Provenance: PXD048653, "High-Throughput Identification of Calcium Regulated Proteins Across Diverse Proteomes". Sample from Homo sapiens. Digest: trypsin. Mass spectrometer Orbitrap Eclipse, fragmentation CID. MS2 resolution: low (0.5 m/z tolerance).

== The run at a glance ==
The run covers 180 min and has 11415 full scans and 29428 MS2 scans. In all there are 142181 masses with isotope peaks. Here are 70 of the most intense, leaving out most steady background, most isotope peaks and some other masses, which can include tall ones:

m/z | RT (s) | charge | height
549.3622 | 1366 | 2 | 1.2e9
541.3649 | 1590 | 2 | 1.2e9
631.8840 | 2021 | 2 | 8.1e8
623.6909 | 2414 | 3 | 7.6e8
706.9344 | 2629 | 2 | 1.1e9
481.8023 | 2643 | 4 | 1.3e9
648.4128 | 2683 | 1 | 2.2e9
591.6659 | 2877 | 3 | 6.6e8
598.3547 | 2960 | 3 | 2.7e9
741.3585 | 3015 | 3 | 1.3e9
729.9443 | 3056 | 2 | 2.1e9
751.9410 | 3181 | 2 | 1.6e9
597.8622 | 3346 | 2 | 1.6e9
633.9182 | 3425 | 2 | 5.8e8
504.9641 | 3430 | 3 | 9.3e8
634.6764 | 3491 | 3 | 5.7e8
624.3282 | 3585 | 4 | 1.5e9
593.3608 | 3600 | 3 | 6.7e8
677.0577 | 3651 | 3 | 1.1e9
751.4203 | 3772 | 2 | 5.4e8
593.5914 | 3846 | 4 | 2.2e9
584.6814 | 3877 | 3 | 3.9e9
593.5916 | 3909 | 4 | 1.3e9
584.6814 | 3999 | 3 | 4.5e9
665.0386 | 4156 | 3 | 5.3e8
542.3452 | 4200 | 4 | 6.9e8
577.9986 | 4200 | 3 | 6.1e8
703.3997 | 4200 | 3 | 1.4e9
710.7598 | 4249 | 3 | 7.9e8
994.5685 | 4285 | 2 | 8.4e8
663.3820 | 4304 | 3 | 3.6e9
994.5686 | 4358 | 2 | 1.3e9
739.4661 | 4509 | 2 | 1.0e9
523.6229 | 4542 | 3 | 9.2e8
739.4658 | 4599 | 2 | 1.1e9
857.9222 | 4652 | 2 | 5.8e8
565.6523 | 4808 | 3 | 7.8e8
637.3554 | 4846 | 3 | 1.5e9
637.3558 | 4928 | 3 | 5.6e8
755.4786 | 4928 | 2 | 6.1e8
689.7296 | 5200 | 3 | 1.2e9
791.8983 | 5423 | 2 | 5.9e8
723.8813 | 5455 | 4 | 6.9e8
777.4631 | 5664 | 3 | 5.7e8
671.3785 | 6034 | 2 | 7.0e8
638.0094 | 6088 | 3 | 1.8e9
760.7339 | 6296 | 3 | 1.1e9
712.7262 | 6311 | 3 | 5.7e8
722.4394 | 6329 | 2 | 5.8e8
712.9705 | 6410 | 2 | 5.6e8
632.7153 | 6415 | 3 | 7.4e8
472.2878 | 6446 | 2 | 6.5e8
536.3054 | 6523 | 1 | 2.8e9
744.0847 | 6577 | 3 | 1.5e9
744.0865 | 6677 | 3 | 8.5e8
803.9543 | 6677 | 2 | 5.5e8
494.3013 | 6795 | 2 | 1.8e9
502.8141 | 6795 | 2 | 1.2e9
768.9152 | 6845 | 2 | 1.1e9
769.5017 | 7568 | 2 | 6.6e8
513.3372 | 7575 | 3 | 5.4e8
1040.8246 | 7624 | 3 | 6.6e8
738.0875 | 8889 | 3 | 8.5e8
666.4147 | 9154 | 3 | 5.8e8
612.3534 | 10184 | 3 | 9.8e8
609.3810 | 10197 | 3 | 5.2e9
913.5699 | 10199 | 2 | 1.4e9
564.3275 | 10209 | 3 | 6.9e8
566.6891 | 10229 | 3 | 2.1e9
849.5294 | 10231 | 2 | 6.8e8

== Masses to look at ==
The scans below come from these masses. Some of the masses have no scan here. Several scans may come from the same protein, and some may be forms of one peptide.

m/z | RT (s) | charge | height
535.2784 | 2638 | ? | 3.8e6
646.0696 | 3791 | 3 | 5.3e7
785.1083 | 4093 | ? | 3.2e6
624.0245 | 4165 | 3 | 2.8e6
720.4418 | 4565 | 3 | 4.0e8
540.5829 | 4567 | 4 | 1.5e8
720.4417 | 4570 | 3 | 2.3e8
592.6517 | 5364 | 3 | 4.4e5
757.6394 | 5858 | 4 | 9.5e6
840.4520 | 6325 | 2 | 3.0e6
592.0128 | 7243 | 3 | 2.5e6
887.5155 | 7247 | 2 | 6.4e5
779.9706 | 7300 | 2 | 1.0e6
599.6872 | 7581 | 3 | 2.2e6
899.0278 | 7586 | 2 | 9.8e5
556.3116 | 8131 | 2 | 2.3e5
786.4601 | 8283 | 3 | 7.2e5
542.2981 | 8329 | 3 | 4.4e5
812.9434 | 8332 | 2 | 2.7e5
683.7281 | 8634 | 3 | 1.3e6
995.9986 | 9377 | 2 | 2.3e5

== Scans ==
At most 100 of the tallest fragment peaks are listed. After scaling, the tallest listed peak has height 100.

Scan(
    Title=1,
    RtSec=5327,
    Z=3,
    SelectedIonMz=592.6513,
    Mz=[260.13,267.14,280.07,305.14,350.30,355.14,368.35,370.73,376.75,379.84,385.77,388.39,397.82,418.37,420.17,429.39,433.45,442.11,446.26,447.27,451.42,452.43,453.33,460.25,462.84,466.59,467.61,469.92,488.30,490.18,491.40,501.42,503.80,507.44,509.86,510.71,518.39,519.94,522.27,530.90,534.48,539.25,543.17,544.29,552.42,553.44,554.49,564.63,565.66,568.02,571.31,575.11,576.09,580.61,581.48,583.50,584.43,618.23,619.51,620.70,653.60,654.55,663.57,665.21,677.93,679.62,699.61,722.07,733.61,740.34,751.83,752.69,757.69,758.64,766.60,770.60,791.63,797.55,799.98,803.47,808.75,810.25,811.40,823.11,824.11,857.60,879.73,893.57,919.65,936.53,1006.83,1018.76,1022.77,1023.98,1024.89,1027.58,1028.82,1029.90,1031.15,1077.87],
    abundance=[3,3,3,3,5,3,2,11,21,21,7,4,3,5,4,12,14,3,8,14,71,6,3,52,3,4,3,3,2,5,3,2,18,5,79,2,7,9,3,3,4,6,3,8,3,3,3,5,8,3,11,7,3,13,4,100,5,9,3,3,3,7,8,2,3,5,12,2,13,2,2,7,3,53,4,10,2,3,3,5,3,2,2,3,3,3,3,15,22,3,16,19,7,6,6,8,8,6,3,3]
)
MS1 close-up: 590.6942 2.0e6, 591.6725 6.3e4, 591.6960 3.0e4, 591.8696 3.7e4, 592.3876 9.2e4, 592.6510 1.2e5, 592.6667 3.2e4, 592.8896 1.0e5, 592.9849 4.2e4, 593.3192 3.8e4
Sequence: (tmtpro)-NANEWVC(cam)FK(tmtpro)
Match confidence: confident, 98%
From: Sacsin (SACS, Q9NZJ4)
Ion assignments:
m/z 379.84: y3++
m/z 429.39: y4++
m/z 433.45: y1-H2O+
m/z 451.42: y1+
m/z 452.43: y1+ M+1
m/z 460.25: b5++
m/z 509.86: b6++
m/z 580.61: y2-H2O+
m/z 581.48: y2-H2O+ M+1
m/z 733.61: b4+
m/z 758.64: y3+
m/z 857.60: y4+
m/z 919.65: b5+
m/z 1018.76: b6+

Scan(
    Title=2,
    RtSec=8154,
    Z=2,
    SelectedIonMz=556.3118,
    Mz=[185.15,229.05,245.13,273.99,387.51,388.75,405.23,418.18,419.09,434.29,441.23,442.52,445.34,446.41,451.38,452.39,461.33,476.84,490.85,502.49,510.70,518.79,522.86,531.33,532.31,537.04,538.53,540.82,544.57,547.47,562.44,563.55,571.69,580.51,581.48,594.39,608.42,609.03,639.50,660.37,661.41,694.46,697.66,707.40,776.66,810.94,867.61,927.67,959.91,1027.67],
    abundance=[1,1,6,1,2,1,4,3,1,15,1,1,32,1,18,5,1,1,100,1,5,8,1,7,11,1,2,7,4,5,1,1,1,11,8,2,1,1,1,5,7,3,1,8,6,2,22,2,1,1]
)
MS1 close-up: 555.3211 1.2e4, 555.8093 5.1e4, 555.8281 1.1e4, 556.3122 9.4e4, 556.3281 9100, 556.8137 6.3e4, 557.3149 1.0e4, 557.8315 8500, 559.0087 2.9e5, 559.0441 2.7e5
Sequence: unknown

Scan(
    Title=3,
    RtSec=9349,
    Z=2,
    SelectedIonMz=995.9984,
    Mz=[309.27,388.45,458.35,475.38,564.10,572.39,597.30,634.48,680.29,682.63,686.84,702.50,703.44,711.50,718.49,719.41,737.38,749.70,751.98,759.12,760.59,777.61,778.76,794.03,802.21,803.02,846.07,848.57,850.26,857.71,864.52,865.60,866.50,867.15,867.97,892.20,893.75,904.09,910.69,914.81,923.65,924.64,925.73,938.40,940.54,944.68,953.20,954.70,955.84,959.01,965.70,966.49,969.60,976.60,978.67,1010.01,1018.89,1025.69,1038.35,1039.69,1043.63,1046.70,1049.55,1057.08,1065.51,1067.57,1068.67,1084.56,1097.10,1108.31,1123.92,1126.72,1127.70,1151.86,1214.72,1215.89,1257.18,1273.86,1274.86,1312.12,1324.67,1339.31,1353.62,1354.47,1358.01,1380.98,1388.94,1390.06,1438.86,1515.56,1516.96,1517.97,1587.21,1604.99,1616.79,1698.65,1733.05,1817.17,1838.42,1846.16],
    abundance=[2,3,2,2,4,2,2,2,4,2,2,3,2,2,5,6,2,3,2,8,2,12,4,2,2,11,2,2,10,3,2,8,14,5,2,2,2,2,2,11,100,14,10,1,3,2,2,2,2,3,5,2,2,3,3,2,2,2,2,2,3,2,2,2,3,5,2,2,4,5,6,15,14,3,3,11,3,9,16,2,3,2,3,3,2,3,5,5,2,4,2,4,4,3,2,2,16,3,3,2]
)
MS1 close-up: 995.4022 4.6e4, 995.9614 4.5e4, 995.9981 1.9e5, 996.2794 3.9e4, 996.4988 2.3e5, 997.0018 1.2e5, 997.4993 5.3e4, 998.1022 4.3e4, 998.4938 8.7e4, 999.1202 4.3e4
Sequence: (tmtpro)-ATSNVFAMFDQSQIQ
Match confidence: confident, 99%
From: Myosin regulatory light chain 12A (MYL12A, P19105) (or a close relative)
Ion assignments:
m/z 388.45: y3+
m/z 475.38: y4+
m/z 718.49: y6+
m/z 749.70: a5+
m/z 760.59: b5-NH3+
m/z 777.61: b5+
m/z 778.76: b5+ M+1
m/z 848.57: y7-NH3+
m/z 865.60: y7+
m/z 924.64: b6+
m/z 925.73: b6+ M+1
m/z 1049.55: y9-H2O+
m/z 1067.57: y9+
m/z 1068.67: y9+ M+1
m/z 1126.72: b8+
m/z 1214.72: y10+
m/z 1273.86: b9+
m/z 1388.94: b10+
m/z 1390.06: b10+ M+1

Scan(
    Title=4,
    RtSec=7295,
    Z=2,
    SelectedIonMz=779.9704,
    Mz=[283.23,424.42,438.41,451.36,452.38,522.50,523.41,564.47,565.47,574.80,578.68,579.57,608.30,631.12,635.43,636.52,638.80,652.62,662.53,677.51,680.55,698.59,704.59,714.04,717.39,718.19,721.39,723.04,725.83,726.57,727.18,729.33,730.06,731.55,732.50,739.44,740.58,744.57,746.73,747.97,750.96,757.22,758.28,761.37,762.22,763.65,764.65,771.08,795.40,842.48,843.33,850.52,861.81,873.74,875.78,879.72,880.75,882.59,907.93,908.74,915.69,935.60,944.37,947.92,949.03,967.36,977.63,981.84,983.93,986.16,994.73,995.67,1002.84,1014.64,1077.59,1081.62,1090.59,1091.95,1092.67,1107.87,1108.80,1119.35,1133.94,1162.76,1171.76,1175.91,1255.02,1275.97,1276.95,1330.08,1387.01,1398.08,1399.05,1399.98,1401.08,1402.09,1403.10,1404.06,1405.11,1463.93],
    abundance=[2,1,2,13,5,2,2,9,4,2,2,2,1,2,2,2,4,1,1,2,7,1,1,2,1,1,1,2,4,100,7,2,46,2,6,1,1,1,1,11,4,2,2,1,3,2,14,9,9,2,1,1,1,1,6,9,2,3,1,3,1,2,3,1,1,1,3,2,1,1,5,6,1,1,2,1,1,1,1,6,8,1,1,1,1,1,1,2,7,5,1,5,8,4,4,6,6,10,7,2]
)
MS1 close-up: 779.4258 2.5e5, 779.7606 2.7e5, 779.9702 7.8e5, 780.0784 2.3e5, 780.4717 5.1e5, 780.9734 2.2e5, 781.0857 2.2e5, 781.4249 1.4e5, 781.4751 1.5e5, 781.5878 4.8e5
Sequence: (tmtpro)-FLDDSILK(tmtpro)
Match confidence: confident, 99%
From: Sacsin (SACS, Q9NZJ4)
Ion assignments:
m/z 451.36: y1+
m/z 452.38: b1+
m/z 564.47: y2+
m/z 565.47: b2+
m/z 677.51: y3+
m/z 680.55: b3+
m/z 764.65: y4+
m/z 771.08: prec-H2O++
m/z 795.40: b4+
m/z 879.72: y5+
m/z 880.75: y5+ M+1
m/z 882.59: b5+
m/z 994.73: y6+
m/z 995.67: b6+
m/z 1107.87: y7+
m/z 1108.80: b7+

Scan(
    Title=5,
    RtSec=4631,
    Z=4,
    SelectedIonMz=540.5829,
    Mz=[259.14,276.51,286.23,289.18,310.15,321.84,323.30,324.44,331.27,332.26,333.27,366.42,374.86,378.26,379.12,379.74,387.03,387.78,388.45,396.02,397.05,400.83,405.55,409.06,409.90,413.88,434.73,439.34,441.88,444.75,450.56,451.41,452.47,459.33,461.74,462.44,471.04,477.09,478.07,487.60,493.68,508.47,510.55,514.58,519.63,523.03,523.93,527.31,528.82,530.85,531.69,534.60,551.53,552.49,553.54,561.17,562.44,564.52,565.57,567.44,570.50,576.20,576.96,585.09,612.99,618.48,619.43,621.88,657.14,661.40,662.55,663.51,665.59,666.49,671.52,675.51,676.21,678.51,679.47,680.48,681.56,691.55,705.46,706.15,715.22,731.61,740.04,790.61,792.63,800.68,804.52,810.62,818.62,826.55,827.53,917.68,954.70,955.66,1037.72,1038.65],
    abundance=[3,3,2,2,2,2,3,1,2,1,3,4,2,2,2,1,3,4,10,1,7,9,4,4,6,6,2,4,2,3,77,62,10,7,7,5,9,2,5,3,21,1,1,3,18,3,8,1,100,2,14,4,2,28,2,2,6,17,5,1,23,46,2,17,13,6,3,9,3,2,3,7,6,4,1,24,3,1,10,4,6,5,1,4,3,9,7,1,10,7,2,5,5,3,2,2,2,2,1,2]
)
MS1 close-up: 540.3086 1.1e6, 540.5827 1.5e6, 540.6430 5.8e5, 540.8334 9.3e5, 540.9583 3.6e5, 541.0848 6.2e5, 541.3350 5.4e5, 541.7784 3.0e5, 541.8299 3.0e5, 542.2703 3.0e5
Sequence: (tmtpro)-LEALSVK(tmtpro)EETK(tmtpro)
Match confidence: confident, 99%
From: Ran-specific GTPase-activating protein (RANBP1, P43487)
Ion assignments:
m/z 400.83: b5-H2O++
m/z 450.56: b6-H2O++
m/z 519.63: a2+
m/z 552.49: y2+
m/z 553.54: y2+ M+1
m/z 612.99: y5-H2O++
m/z 618.48: b3+
m/z 619.43: b3+ M+1
m/z 621.88: y5++
m/z 675.51: b7++
m/z 681.56: y3+
m/z 715.22: y7++
m/z 731.61: b4+
m/z 792.63: y4-H2O+
m/z 810.62: y4+
m/z 818.62: b5+

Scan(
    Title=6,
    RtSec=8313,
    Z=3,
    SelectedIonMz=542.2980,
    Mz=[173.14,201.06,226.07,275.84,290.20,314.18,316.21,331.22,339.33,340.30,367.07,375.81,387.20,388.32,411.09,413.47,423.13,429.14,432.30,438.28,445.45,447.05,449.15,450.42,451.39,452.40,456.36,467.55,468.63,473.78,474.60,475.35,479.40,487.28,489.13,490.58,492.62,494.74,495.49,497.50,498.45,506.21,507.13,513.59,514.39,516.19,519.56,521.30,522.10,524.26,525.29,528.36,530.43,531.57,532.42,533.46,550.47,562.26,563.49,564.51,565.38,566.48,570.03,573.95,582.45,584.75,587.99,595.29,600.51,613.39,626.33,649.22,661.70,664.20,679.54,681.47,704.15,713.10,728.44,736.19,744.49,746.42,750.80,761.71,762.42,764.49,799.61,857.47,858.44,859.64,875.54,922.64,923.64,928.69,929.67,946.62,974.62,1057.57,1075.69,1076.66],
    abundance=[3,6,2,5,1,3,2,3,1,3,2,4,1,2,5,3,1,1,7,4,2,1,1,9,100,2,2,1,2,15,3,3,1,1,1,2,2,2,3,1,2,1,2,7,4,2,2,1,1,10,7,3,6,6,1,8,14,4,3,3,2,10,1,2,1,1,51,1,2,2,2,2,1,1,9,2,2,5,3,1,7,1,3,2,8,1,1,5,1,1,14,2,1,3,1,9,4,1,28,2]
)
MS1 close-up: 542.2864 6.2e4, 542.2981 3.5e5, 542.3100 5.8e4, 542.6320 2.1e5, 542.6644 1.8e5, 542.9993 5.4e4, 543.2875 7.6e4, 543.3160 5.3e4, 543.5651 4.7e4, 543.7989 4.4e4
Sequence: SLDMDSIIAEVK(tmtpro)
Match confidence: confident, 99%
From: Keratin, type II cytoskeletal 8 (KRT8, P05787) (or a close relative)
Ion assignments:
m/z 173.14: a2+
m/z 275.84: y2++
m/z 316.21: b3+
m/z 340.30: y3++
m/z 375.81: y4++
m/z 438.28: b8++
m/z 451.39: y1+
m/z 452.40: y1+ M+1
m/z 473.78: b9++
m/z 533.46: y2-NH3+
m/z 550.47: y2+
m/z 562.26: b5+
m/z 587.99: b11++
m/z 679.54: y3+
m/z 713.10: y10++
m/z 762.42: b7+
m/z 857.47: b8-H2O+
m/z 858.44: b8-H2O+ M+1
m/z 875.54: b8+
m/z 946.62: b9+
m/z 1075.69: b10+
m/z 1076.66: b10+ M+1

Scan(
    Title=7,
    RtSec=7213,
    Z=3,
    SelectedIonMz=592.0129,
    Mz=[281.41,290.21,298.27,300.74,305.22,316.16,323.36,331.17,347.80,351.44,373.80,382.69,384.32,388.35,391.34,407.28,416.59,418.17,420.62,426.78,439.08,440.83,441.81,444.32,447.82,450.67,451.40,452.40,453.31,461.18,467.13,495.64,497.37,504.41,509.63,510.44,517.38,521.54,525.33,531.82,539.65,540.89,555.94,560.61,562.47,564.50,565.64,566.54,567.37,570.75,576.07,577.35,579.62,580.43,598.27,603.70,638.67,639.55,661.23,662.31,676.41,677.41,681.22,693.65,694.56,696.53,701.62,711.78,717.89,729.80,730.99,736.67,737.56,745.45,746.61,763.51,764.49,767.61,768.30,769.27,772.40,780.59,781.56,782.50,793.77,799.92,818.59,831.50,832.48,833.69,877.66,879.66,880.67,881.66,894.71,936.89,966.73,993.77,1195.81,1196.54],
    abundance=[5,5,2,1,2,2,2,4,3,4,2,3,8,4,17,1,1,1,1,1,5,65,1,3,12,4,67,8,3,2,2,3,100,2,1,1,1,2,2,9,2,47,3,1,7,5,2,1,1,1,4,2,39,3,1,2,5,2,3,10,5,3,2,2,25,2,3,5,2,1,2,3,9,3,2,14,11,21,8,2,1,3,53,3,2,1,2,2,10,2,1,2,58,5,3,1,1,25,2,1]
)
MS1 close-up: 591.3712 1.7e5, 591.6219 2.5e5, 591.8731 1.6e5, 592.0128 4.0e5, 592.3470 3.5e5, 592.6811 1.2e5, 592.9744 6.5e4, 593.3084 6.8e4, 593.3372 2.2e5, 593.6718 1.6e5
Sequence: (tmtpro)-DIYALISDQK(tmtpro)
Match confidence: confident, 99%
From: Epiplakin (EPPK1, P58107)
Ion assignments:
m/z 347.80: y3++
m/z 391.34: y4++
m/z 440.83: b5++
m/z 447.82: y5++
m/z 451.40: y1+
m/z 452.40: y1+ M+1
m/z 497.37: b6++
m/z 504.41: y6++
m/z 540.89: b7++
m/z 562.47: y2-NH3+
m/z 579.62: y2+
m/z 580.43: y2+ M+1
m/z 662.31: b9++
m/z 694.56: y3+
m/z 763.51: y4-H2O+
m/z 767.61: b4+
m/z 781.56: y4+
m/z 782.50: y4+ M+1
m/z 880.67: b5+
m/z 881.66: b5+ M+1
m/z 894.71: y5+
m/z 993.77: b6+
m/z 1195.81: b8+

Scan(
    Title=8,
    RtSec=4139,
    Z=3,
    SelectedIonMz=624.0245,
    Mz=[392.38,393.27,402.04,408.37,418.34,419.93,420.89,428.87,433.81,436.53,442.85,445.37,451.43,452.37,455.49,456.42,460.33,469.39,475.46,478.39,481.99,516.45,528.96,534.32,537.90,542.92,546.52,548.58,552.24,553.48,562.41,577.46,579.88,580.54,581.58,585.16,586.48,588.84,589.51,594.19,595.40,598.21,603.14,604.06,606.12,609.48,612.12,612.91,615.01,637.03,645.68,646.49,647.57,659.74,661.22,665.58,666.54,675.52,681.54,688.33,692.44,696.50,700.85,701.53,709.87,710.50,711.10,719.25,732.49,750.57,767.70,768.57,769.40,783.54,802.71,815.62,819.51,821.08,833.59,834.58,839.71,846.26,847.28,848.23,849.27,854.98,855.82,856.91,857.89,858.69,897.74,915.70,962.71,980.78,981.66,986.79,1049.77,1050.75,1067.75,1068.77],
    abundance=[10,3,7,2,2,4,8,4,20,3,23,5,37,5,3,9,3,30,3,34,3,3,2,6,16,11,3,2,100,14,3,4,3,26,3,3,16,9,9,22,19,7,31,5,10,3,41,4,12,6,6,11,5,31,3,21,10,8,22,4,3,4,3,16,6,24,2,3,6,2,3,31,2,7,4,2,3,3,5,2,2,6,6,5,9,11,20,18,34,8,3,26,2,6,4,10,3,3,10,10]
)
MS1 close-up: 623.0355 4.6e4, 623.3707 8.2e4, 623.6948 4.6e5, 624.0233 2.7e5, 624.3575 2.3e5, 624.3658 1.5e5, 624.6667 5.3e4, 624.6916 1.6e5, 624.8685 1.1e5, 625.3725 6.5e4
Sequence: (tmtpro)-ILDHTAFSTEK(tmtpro)
Match confidence: confident, 99%
From: Zinc finger protein 639 (ZNF639, Q9UID6)
Ion assignments:
m/z 392.38: b4++
m/z 418.34: b1+
m/z 442.85: b5++
m/z 451.43: y1+
m/z 452.37: y1+ M+1
m/z 469.39: b6-H2O++
m/z 478.39: b6++
m/z 542.92: b7-H2O++
m/z 552.24: b7++
m/z 562.41: y2-H2O+
m/z 580.54: y2+
m/z 581.58: y2+ M+1
m/z 586.48: b8-H2O++
m/z 646.49: b3+
m/z 647.57: b3+ M+1
m/z 681.54: y3+
m/z 701.53: b10-H2O++
m/z 710.50: b10++
m/z 750.57: y4-H2O+
m/z 768.57: y4+
m/z 769.40: y4+ M+1
m/z 783.54: b4+
m/z 915.70: y5+
m/z 986.79: y6+

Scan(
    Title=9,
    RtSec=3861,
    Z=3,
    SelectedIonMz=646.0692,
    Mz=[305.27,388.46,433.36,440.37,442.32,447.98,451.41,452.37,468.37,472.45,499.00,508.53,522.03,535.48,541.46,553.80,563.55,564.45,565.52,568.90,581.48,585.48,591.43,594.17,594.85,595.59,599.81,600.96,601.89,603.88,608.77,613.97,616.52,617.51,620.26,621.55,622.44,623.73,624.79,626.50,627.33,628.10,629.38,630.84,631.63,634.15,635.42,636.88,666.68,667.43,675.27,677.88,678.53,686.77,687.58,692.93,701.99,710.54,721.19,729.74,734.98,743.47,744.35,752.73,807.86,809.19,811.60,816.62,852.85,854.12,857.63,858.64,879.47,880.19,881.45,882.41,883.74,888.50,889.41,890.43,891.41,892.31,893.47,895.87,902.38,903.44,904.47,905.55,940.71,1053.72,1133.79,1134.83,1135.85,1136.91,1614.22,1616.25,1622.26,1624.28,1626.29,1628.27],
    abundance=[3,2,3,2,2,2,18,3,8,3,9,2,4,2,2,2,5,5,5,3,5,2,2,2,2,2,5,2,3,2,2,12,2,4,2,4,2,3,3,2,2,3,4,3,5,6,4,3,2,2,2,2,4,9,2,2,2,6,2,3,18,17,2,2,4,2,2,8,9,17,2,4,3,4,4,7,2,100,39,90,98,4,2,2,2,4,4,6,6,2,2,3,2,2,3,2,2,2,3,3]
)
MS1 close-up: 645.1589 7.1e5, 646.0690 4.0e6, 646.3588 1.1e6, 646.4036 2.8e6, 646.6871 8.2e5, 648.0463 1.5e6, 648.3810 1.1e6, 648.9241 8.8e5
Sequence: (tmtpro)-YIETELK(tmtpro)K(tmtpro)
Match confidence: fairly confident, 90%
From: Splicing factor C9orf78 (C9orf78, Q9NZ63)
Ion assignments:
m/z 433.36: y1-H2O+
m/z 451.41: y1+
m/z 452.37: y1+ M+1
m/z 468.37: b1+
m/z 499.00: y3++
m/z 581.48: b2+
m/z 613.97: y5++
m/z 678.53: y6++
m/z 710.54: b3+
m/z 734.98: y7++ or b7-NH3++
m/z 743.47: b7++
m/z 811.60: b4+
m/z 883.74: y2+
m/z 940.71: b5+
m/z 1053.72: b6+

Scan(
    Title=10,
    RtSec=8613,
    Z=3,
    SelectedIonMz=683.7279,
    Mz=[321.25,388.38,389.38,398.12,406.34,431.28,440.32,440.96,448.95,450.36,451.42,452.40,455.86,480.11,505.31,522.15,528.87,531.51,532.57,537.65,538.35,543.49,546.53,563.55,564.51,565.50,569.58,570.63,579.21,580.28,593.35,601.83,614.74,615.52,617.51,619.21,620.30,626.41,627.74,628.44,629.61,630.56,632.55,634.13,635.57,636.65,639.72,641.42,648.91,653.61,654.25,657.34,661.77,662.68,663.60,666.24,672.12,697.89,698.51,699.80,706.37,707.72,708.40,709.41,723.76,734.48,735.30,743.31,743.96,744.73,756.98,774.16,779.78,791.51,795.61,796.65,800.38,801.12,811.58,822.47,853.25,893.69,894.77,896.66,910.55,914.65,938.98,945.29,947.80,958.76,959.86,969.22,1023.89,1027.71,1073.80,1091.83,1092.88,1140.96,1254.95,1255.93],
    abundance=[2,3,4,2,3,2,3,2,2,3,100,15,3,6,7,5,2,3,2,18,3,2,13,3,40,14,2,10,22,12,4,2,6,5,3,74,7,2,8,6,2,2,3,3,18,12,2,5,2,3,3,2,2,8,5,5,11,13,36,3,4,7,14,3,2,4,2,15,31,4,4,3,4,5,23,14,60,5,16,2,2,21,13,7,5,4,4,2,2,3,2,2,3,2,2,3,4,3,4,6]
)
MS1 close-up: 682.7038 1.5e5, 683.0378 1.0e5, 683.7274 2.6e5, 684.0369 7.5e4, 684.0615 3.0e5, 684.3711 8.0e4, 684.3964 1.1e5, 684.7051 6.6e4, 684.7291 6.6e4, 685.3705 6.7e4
Sequence: (tmtpro)-LLTFNPTYC(cam)ALK(tmtpro)
Match confidence: confident, 99%
From: Ubiquitin conjugation factor E4 A (UBE4A, Q14139)
Ion assignments:
m/z 451.42: y1+
m/z 452.40: y1+ M+1
m/z 531.51: b2+
m/z 537.65: b7-H2O++
m/z 546.53: y2-H2O+ or b7++
m/z 564.51: y2+
m/z 565.50: y2+ M+1
m/z 579.21: y7++
m/z 617.51: y3-H2O+
m/z 619.21: b8-H2O++
m/z 627.74: b8++ or y8-NH3++
m/z 632.55: b3+
m/z 635.57: y3+
m/z 743.31: b10++
m/z 795.61: y4+
m/z 796.65: y4+ M+1
m/z 800.38: b11++
m/z 893.69: b5+
m/z 894.77: b5+ M+1
m/z 1091.83: b7+

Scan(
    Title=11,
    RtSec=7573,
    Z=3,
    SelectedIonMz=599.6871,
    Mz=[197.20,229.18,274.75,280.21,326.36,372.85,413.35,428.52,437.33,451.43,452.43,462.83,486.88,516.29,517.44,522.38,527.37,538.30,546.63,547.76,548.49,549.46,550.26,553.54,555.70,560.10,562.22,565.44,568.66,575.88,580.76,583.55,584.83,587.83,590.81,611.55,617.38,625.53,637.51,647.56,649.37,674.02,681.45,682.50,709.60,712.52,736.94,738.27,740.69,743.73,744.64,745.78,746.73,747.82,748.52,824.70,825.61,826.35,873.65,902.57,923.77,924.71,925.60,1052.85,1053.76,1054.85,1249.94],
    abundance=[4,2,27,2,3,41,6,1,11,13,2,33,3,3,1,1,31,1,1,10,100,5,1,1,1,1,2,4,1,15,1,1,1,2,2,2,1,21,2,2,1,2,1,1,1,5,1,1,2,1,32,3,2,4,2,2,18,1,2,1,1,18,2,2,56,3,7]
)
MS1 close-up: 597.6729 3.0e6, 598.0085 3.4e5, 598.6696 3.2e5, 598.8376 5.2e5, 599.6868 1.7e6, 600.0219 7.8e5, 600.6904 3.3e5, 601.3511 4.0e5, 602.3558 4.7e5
Sequence: (tmtpro)-MEFLVEPVPK(tmtpro)
Match confidence: confident, 99%
From: Cytosolic endo-beta-N-acetylglucosaminidase (ENGASE, Q8NFI3)
Ion assignments:
m/z 274.75: y2++
m/z 372.85: y4++
m/z 413.35: b4++
m/z 437.33: y5++
m/z 451.43: y1+
m/z 452.43: y1+ M+1
m/z 462.83: b5++
m/z 486.88: y6++
m/z 527.37: b6++
m/z 548.49: y2+
m/z 549.46: y2+ M+1
m/z 565.44: b2+
m/z 575.88: b7++
m/z 625.53: b8++
m/z 674.02: b9++
m/z 712.52: b3+
m/z 744.64: y4+
m/z 745.78: y4+ M+1
m/z 825.61: b4+
m/z 873.65: y5+
m/z 924.71: b5+
m/z 925.60: b5+ M+1
m/z 1053.76: b6+
m/z 1054.85: b6+ M+1
m/z 1249.94: b8+

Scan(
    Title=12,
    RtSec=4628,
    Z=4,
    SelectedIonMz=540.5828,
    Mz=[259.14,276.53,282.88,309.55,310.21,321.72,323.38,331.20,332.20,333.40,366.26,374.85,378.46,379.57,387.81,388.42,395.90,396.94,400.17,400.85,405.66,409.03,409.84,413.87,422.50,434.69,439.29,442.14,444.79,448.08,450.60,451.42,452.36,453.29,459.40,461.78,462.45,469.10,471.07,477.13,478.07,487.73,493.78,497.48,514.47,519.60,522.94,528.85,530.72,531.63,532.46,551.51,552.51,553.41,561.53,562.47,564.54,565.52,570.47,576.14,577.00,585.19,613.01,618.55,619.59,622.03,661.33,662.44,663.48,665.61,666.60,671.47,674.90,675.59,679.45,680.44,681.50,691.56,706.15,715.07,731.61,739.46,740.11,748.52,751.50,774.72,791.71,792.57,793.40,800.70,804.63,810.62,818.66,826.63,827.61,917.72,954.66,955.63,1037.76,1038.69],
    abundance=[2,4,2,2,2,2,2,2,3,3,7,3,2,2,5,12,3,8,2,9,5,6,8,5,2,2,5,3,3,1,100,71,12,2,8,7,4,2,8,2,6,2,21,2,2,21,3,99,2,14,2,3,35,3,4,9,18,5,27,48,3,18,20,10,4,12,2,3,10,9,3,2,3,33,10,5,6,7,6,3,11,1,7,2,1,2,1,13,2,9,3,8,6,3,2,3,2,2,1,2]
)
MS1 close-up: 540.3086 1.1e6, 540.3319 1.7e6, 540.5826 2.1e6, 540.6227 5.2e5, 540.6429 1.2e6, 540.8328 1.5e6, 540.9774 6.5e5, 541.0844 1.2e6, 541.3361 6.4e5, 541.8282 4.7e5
The same precursor as scan 5 and at about the same time. Recurring here: scan 5's b4+, b5+, b7++, y2+, y3+, y4+, y5++ and y7++.
Sequence: (tmtpro)-LEALSVK(tmtpro)EETK(tmtpro)
Match confidence: confident, 99%
From: Ran-specific GTPase-activating protein (RANBP1, P43487)
Ion assignments:
m/z 400.85: b5-H2O++
m/z 450.60: b6-H2O++
m/z 459.40: b6++
m/z 519.60: a2+
m/z 552.51: y2+
m/z 553.41: y2+ M+1
m/z 613.01: y5-H2O++
m/z 618.55: b3+
m/z 619.59: b3+ M+1
m/z 622.03: y5++
m/z 663.48: y3-H2O+
m/z 675.59: b7++
m/z 681.50: y3+
m/z 715.07: y7++
m/z 731.61: b4+
m/z 740.11: b8++
m/z 792.57: y4-H2O+
m/z 793.40: y4-H2O+ M+1
m/z 800.70: b5-H2O+
m/z 804.63: b9++
m/z 810.62: y4+
m/z 818.66: b5+
m/z 917.72: b6+

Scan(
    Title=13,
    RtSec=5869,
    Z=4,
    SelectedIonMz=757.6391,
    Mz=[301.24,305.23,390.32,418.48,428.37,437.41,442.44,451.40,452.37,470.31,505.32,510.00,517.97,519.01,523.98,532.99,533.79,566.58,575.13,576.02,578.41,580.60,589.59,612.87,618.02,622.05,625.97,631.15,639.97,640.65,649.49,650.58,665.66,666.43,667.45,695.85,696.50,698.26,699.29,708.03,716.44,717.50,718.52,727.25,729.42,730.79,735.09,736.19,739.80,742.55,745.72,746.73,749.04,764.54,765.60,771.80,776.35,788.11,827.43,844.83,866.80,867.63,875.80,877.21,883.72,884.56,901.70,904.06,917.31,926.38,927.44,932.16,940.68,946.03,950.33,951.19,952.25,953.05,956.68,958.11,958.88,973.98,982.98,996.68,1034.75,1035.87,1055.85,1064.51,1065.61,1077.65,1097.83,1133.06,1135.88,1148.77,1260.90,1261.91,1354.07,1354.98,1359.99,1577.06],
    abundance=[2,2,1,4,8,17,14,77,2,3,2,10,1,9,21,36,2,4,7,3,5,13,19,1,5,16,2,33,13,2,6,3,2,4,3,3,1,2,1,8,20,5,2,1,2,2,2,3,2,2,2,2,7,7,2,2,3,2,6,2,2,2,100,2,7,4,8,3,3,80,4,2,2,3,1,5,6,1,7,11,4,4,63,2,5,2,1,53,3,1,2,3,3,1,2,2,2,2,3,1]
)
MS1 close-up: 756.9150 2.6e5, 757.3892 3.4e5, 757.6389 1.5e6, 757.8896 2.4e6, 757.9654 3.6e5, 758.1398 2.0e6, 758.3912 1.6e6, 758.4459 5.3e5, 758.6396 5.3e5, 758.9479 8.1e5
Sequence: (tmtpro)-IC(cam)AN(deam)HYITPMMELK(tmtpro)PNAGSDR
Match confidence: fairly confident, 95%
From: Ran-specific GTPase-activating protein (RANBP1, P43487)
Ion assignments:
m/z 418.48: b1+
m/z 442.44: b5-H2O++
m/z 451.40: b5++
m/z 523.98: b6-H2O++
m/z 532.99: b6++
m/z 575.13: y8++
m/z 578.41: b2+
m/z 580.60: b7-H2O++
m/z 589.59: b7++
m/z 639.97: b8++
m/z 649.49: b3+
m/z 650.58: b3+ M+1
m/z 716.44: y7+
m/z 717.50: y7+ M+1
m/z 764.54: b4+
m/z 765.60: b4+ M+1
m/z 875.80: y13++
m/z 901.70: b5+
m/z 926.38: y14++
m/z 982.98: y15++
m/z 1064.51: b6+ or y16++

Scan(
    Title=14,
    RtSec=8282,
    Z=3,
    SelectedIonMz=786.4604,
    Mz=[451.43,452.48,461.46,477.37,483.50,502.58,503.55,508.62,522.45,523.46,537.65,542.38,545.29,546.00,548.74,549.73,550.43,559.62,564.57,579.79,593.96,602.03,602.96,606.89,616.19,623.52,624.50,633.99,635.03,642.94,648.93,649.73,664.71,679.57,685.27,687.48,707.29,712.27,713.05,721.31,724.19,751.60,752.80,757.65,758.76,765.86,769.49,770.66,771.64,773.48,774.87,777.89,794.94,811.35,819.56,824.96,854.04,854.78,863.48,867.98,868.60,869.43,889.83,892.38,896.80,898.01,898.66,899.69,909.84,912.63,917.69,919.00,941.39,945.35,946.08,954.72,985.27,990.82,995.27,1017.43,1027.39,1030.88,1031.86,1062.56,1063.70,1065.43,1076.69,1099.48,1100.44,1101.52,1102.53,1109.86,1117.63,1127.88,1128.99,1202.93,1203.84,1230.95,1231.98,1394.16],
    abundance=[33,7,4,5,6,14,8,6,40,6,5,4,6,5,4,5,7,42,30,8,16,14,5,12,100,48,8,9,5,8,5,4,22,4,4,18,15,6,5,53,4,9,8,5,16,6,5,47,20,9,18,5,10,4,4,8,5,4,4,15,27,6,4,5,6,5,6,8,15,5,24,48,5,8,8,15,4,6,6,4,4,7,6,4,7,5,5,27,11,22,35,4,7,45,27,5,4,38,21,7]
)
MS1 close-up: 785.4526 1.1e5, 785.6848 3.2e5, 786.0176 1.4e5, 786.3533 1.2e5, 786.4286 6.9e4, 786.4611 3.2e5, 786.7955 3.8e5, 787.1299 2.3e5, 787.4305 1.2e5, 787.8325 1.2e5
Sequence: (tmtpro)-RLC(cam)PGQTLPLFFTAK(tmtpro)
Match confidence: confident, 99%
From: Secretion-regulating guanine nucleotide exchange factor (SERGEF, Q9UGK8)
Ion assignments:
m/z 451.43: y1+
m/z 452.48: y1+ M+1
m/z 461.46: b1+
m/z 522.45: y2+
m/z 523.46: y2+ M+1
m/z 559.62: b7++
m/z 564.57: y7++
m/z 606.89: b8-H2O++
m/z 616.19: b8++
m/z 623.52: y3+
m/z 624.50: y3+ M+1
m/z 664.71: b9++
m/z 721.31: b10++
m/z 770.66: y4+
m/z 771.64: y4+ M+1
m/z 794.94: b11++
m/z 867.98: b12++
m/z 899.69: y5-H2O+
m/z 909.84: b13-H2O++
m/z 917.69: y5+
m/z 919.00: b13++
m/z 1030.88: y6+
m/z 1031.86: y6+ M+1
m/z 1127.88: y7+
m/z 1128.99: y7+ M+1
m/z 1230.95: b8+
m/z 1231.98: b8+ M+1

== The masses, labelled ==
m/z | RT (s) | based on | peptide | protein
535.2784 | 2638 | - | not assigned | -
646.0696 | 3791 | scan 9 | (tmtpro)-YIETELK(tmtpro)K(tmtpro) | C9orf78
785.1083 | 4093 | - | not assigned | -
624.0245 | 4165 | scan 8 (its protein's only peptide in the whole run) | (tmtpro)-ILDHTAFSTEK(tmtpro) | ZNF639 (rests on one peptide)
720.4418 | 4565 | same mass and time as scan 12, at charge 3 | (tmtpro)-LEALSVK(tmtpro)EETK(tmtpro) | RANBP1
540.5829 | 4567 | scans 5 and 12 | (tmtpro)-LEALSVK(tmtpro)EETK(tmtpro) | RANBP1
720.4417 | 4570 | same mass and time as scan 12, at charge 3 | (tmtpro)-LEALSVK(tmtpro)EETK(tmtpro) | RANBP1
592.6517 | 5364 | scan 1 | (tmtpro)-NANEWVC(cam)FK(tmtpro) | SACS
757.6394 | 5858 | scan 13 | (tmtpro)-IC(cam)AN(deam)HYITPMMELK(tmtpro)PNAGSDR | RANBP1
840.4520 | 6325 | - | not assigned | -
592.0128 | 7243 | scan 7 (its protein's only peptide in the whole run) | (tmtpro)-DIYALISDQK(tmtpro) | EPPK1 (rests on one peptide)
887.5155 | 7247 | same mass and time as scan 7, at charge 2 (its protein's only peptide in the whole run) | (tmtpro)-DIYALISDQK(tmtpro) | EPPK1 (rests on one peptide)
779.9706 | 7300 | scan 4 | (tmtpro)-FLDDSILK(tmtpro) | SACS
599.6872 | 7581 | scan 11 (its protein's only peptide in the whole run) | (tmtpro)-MEFLVEPVPK(tmtpro) | ENGASE (rests on one peptide)
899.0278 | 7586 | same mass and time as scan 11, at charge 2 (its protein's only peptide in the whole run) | (tmtpro)-MEFLVEPVPK(tmtpro) | ENGASE (rests on one peptide)
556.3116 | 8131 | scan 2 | not assigned | -
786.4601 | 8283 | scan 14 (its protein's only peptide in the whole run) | (tmtpro)-RLC(cam)PGQTLPLFFTAK(tmtpro) | SERGEF (rests on one peptide)
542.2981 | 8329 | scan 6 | SLDMDSIIAEVK(tmtpro) | KRT8 (or a close relative)
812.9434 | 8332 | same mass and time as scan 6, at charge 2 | SLDMDSIIAEVK(tmtpro) | KRT8 (or a close relative)
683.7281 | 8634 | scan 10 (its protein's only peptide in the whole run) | (tmtpro)-LLTFNPTYC(cam)ALK(tmtpro) | UBE4A (rests on one peptide)
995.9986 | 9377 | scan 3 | (tmtpro)-ATSNVFAMFDQSQIQ | MYL12A (or a close relative)

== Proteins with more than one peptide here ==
- Scans 1 and 4: 2 peptides of Sacsin (SACS, Q9NZJ4). These scans cover residues 1993-2000 and 4468-4476 of its 4579 residues.
- Scans 5, 12 and 13: 2 peptides of Ran-specific GTPase-activating protein (RANBP1, P43487). These scans cover residues 98-118 and 184-194 of its 201 residues.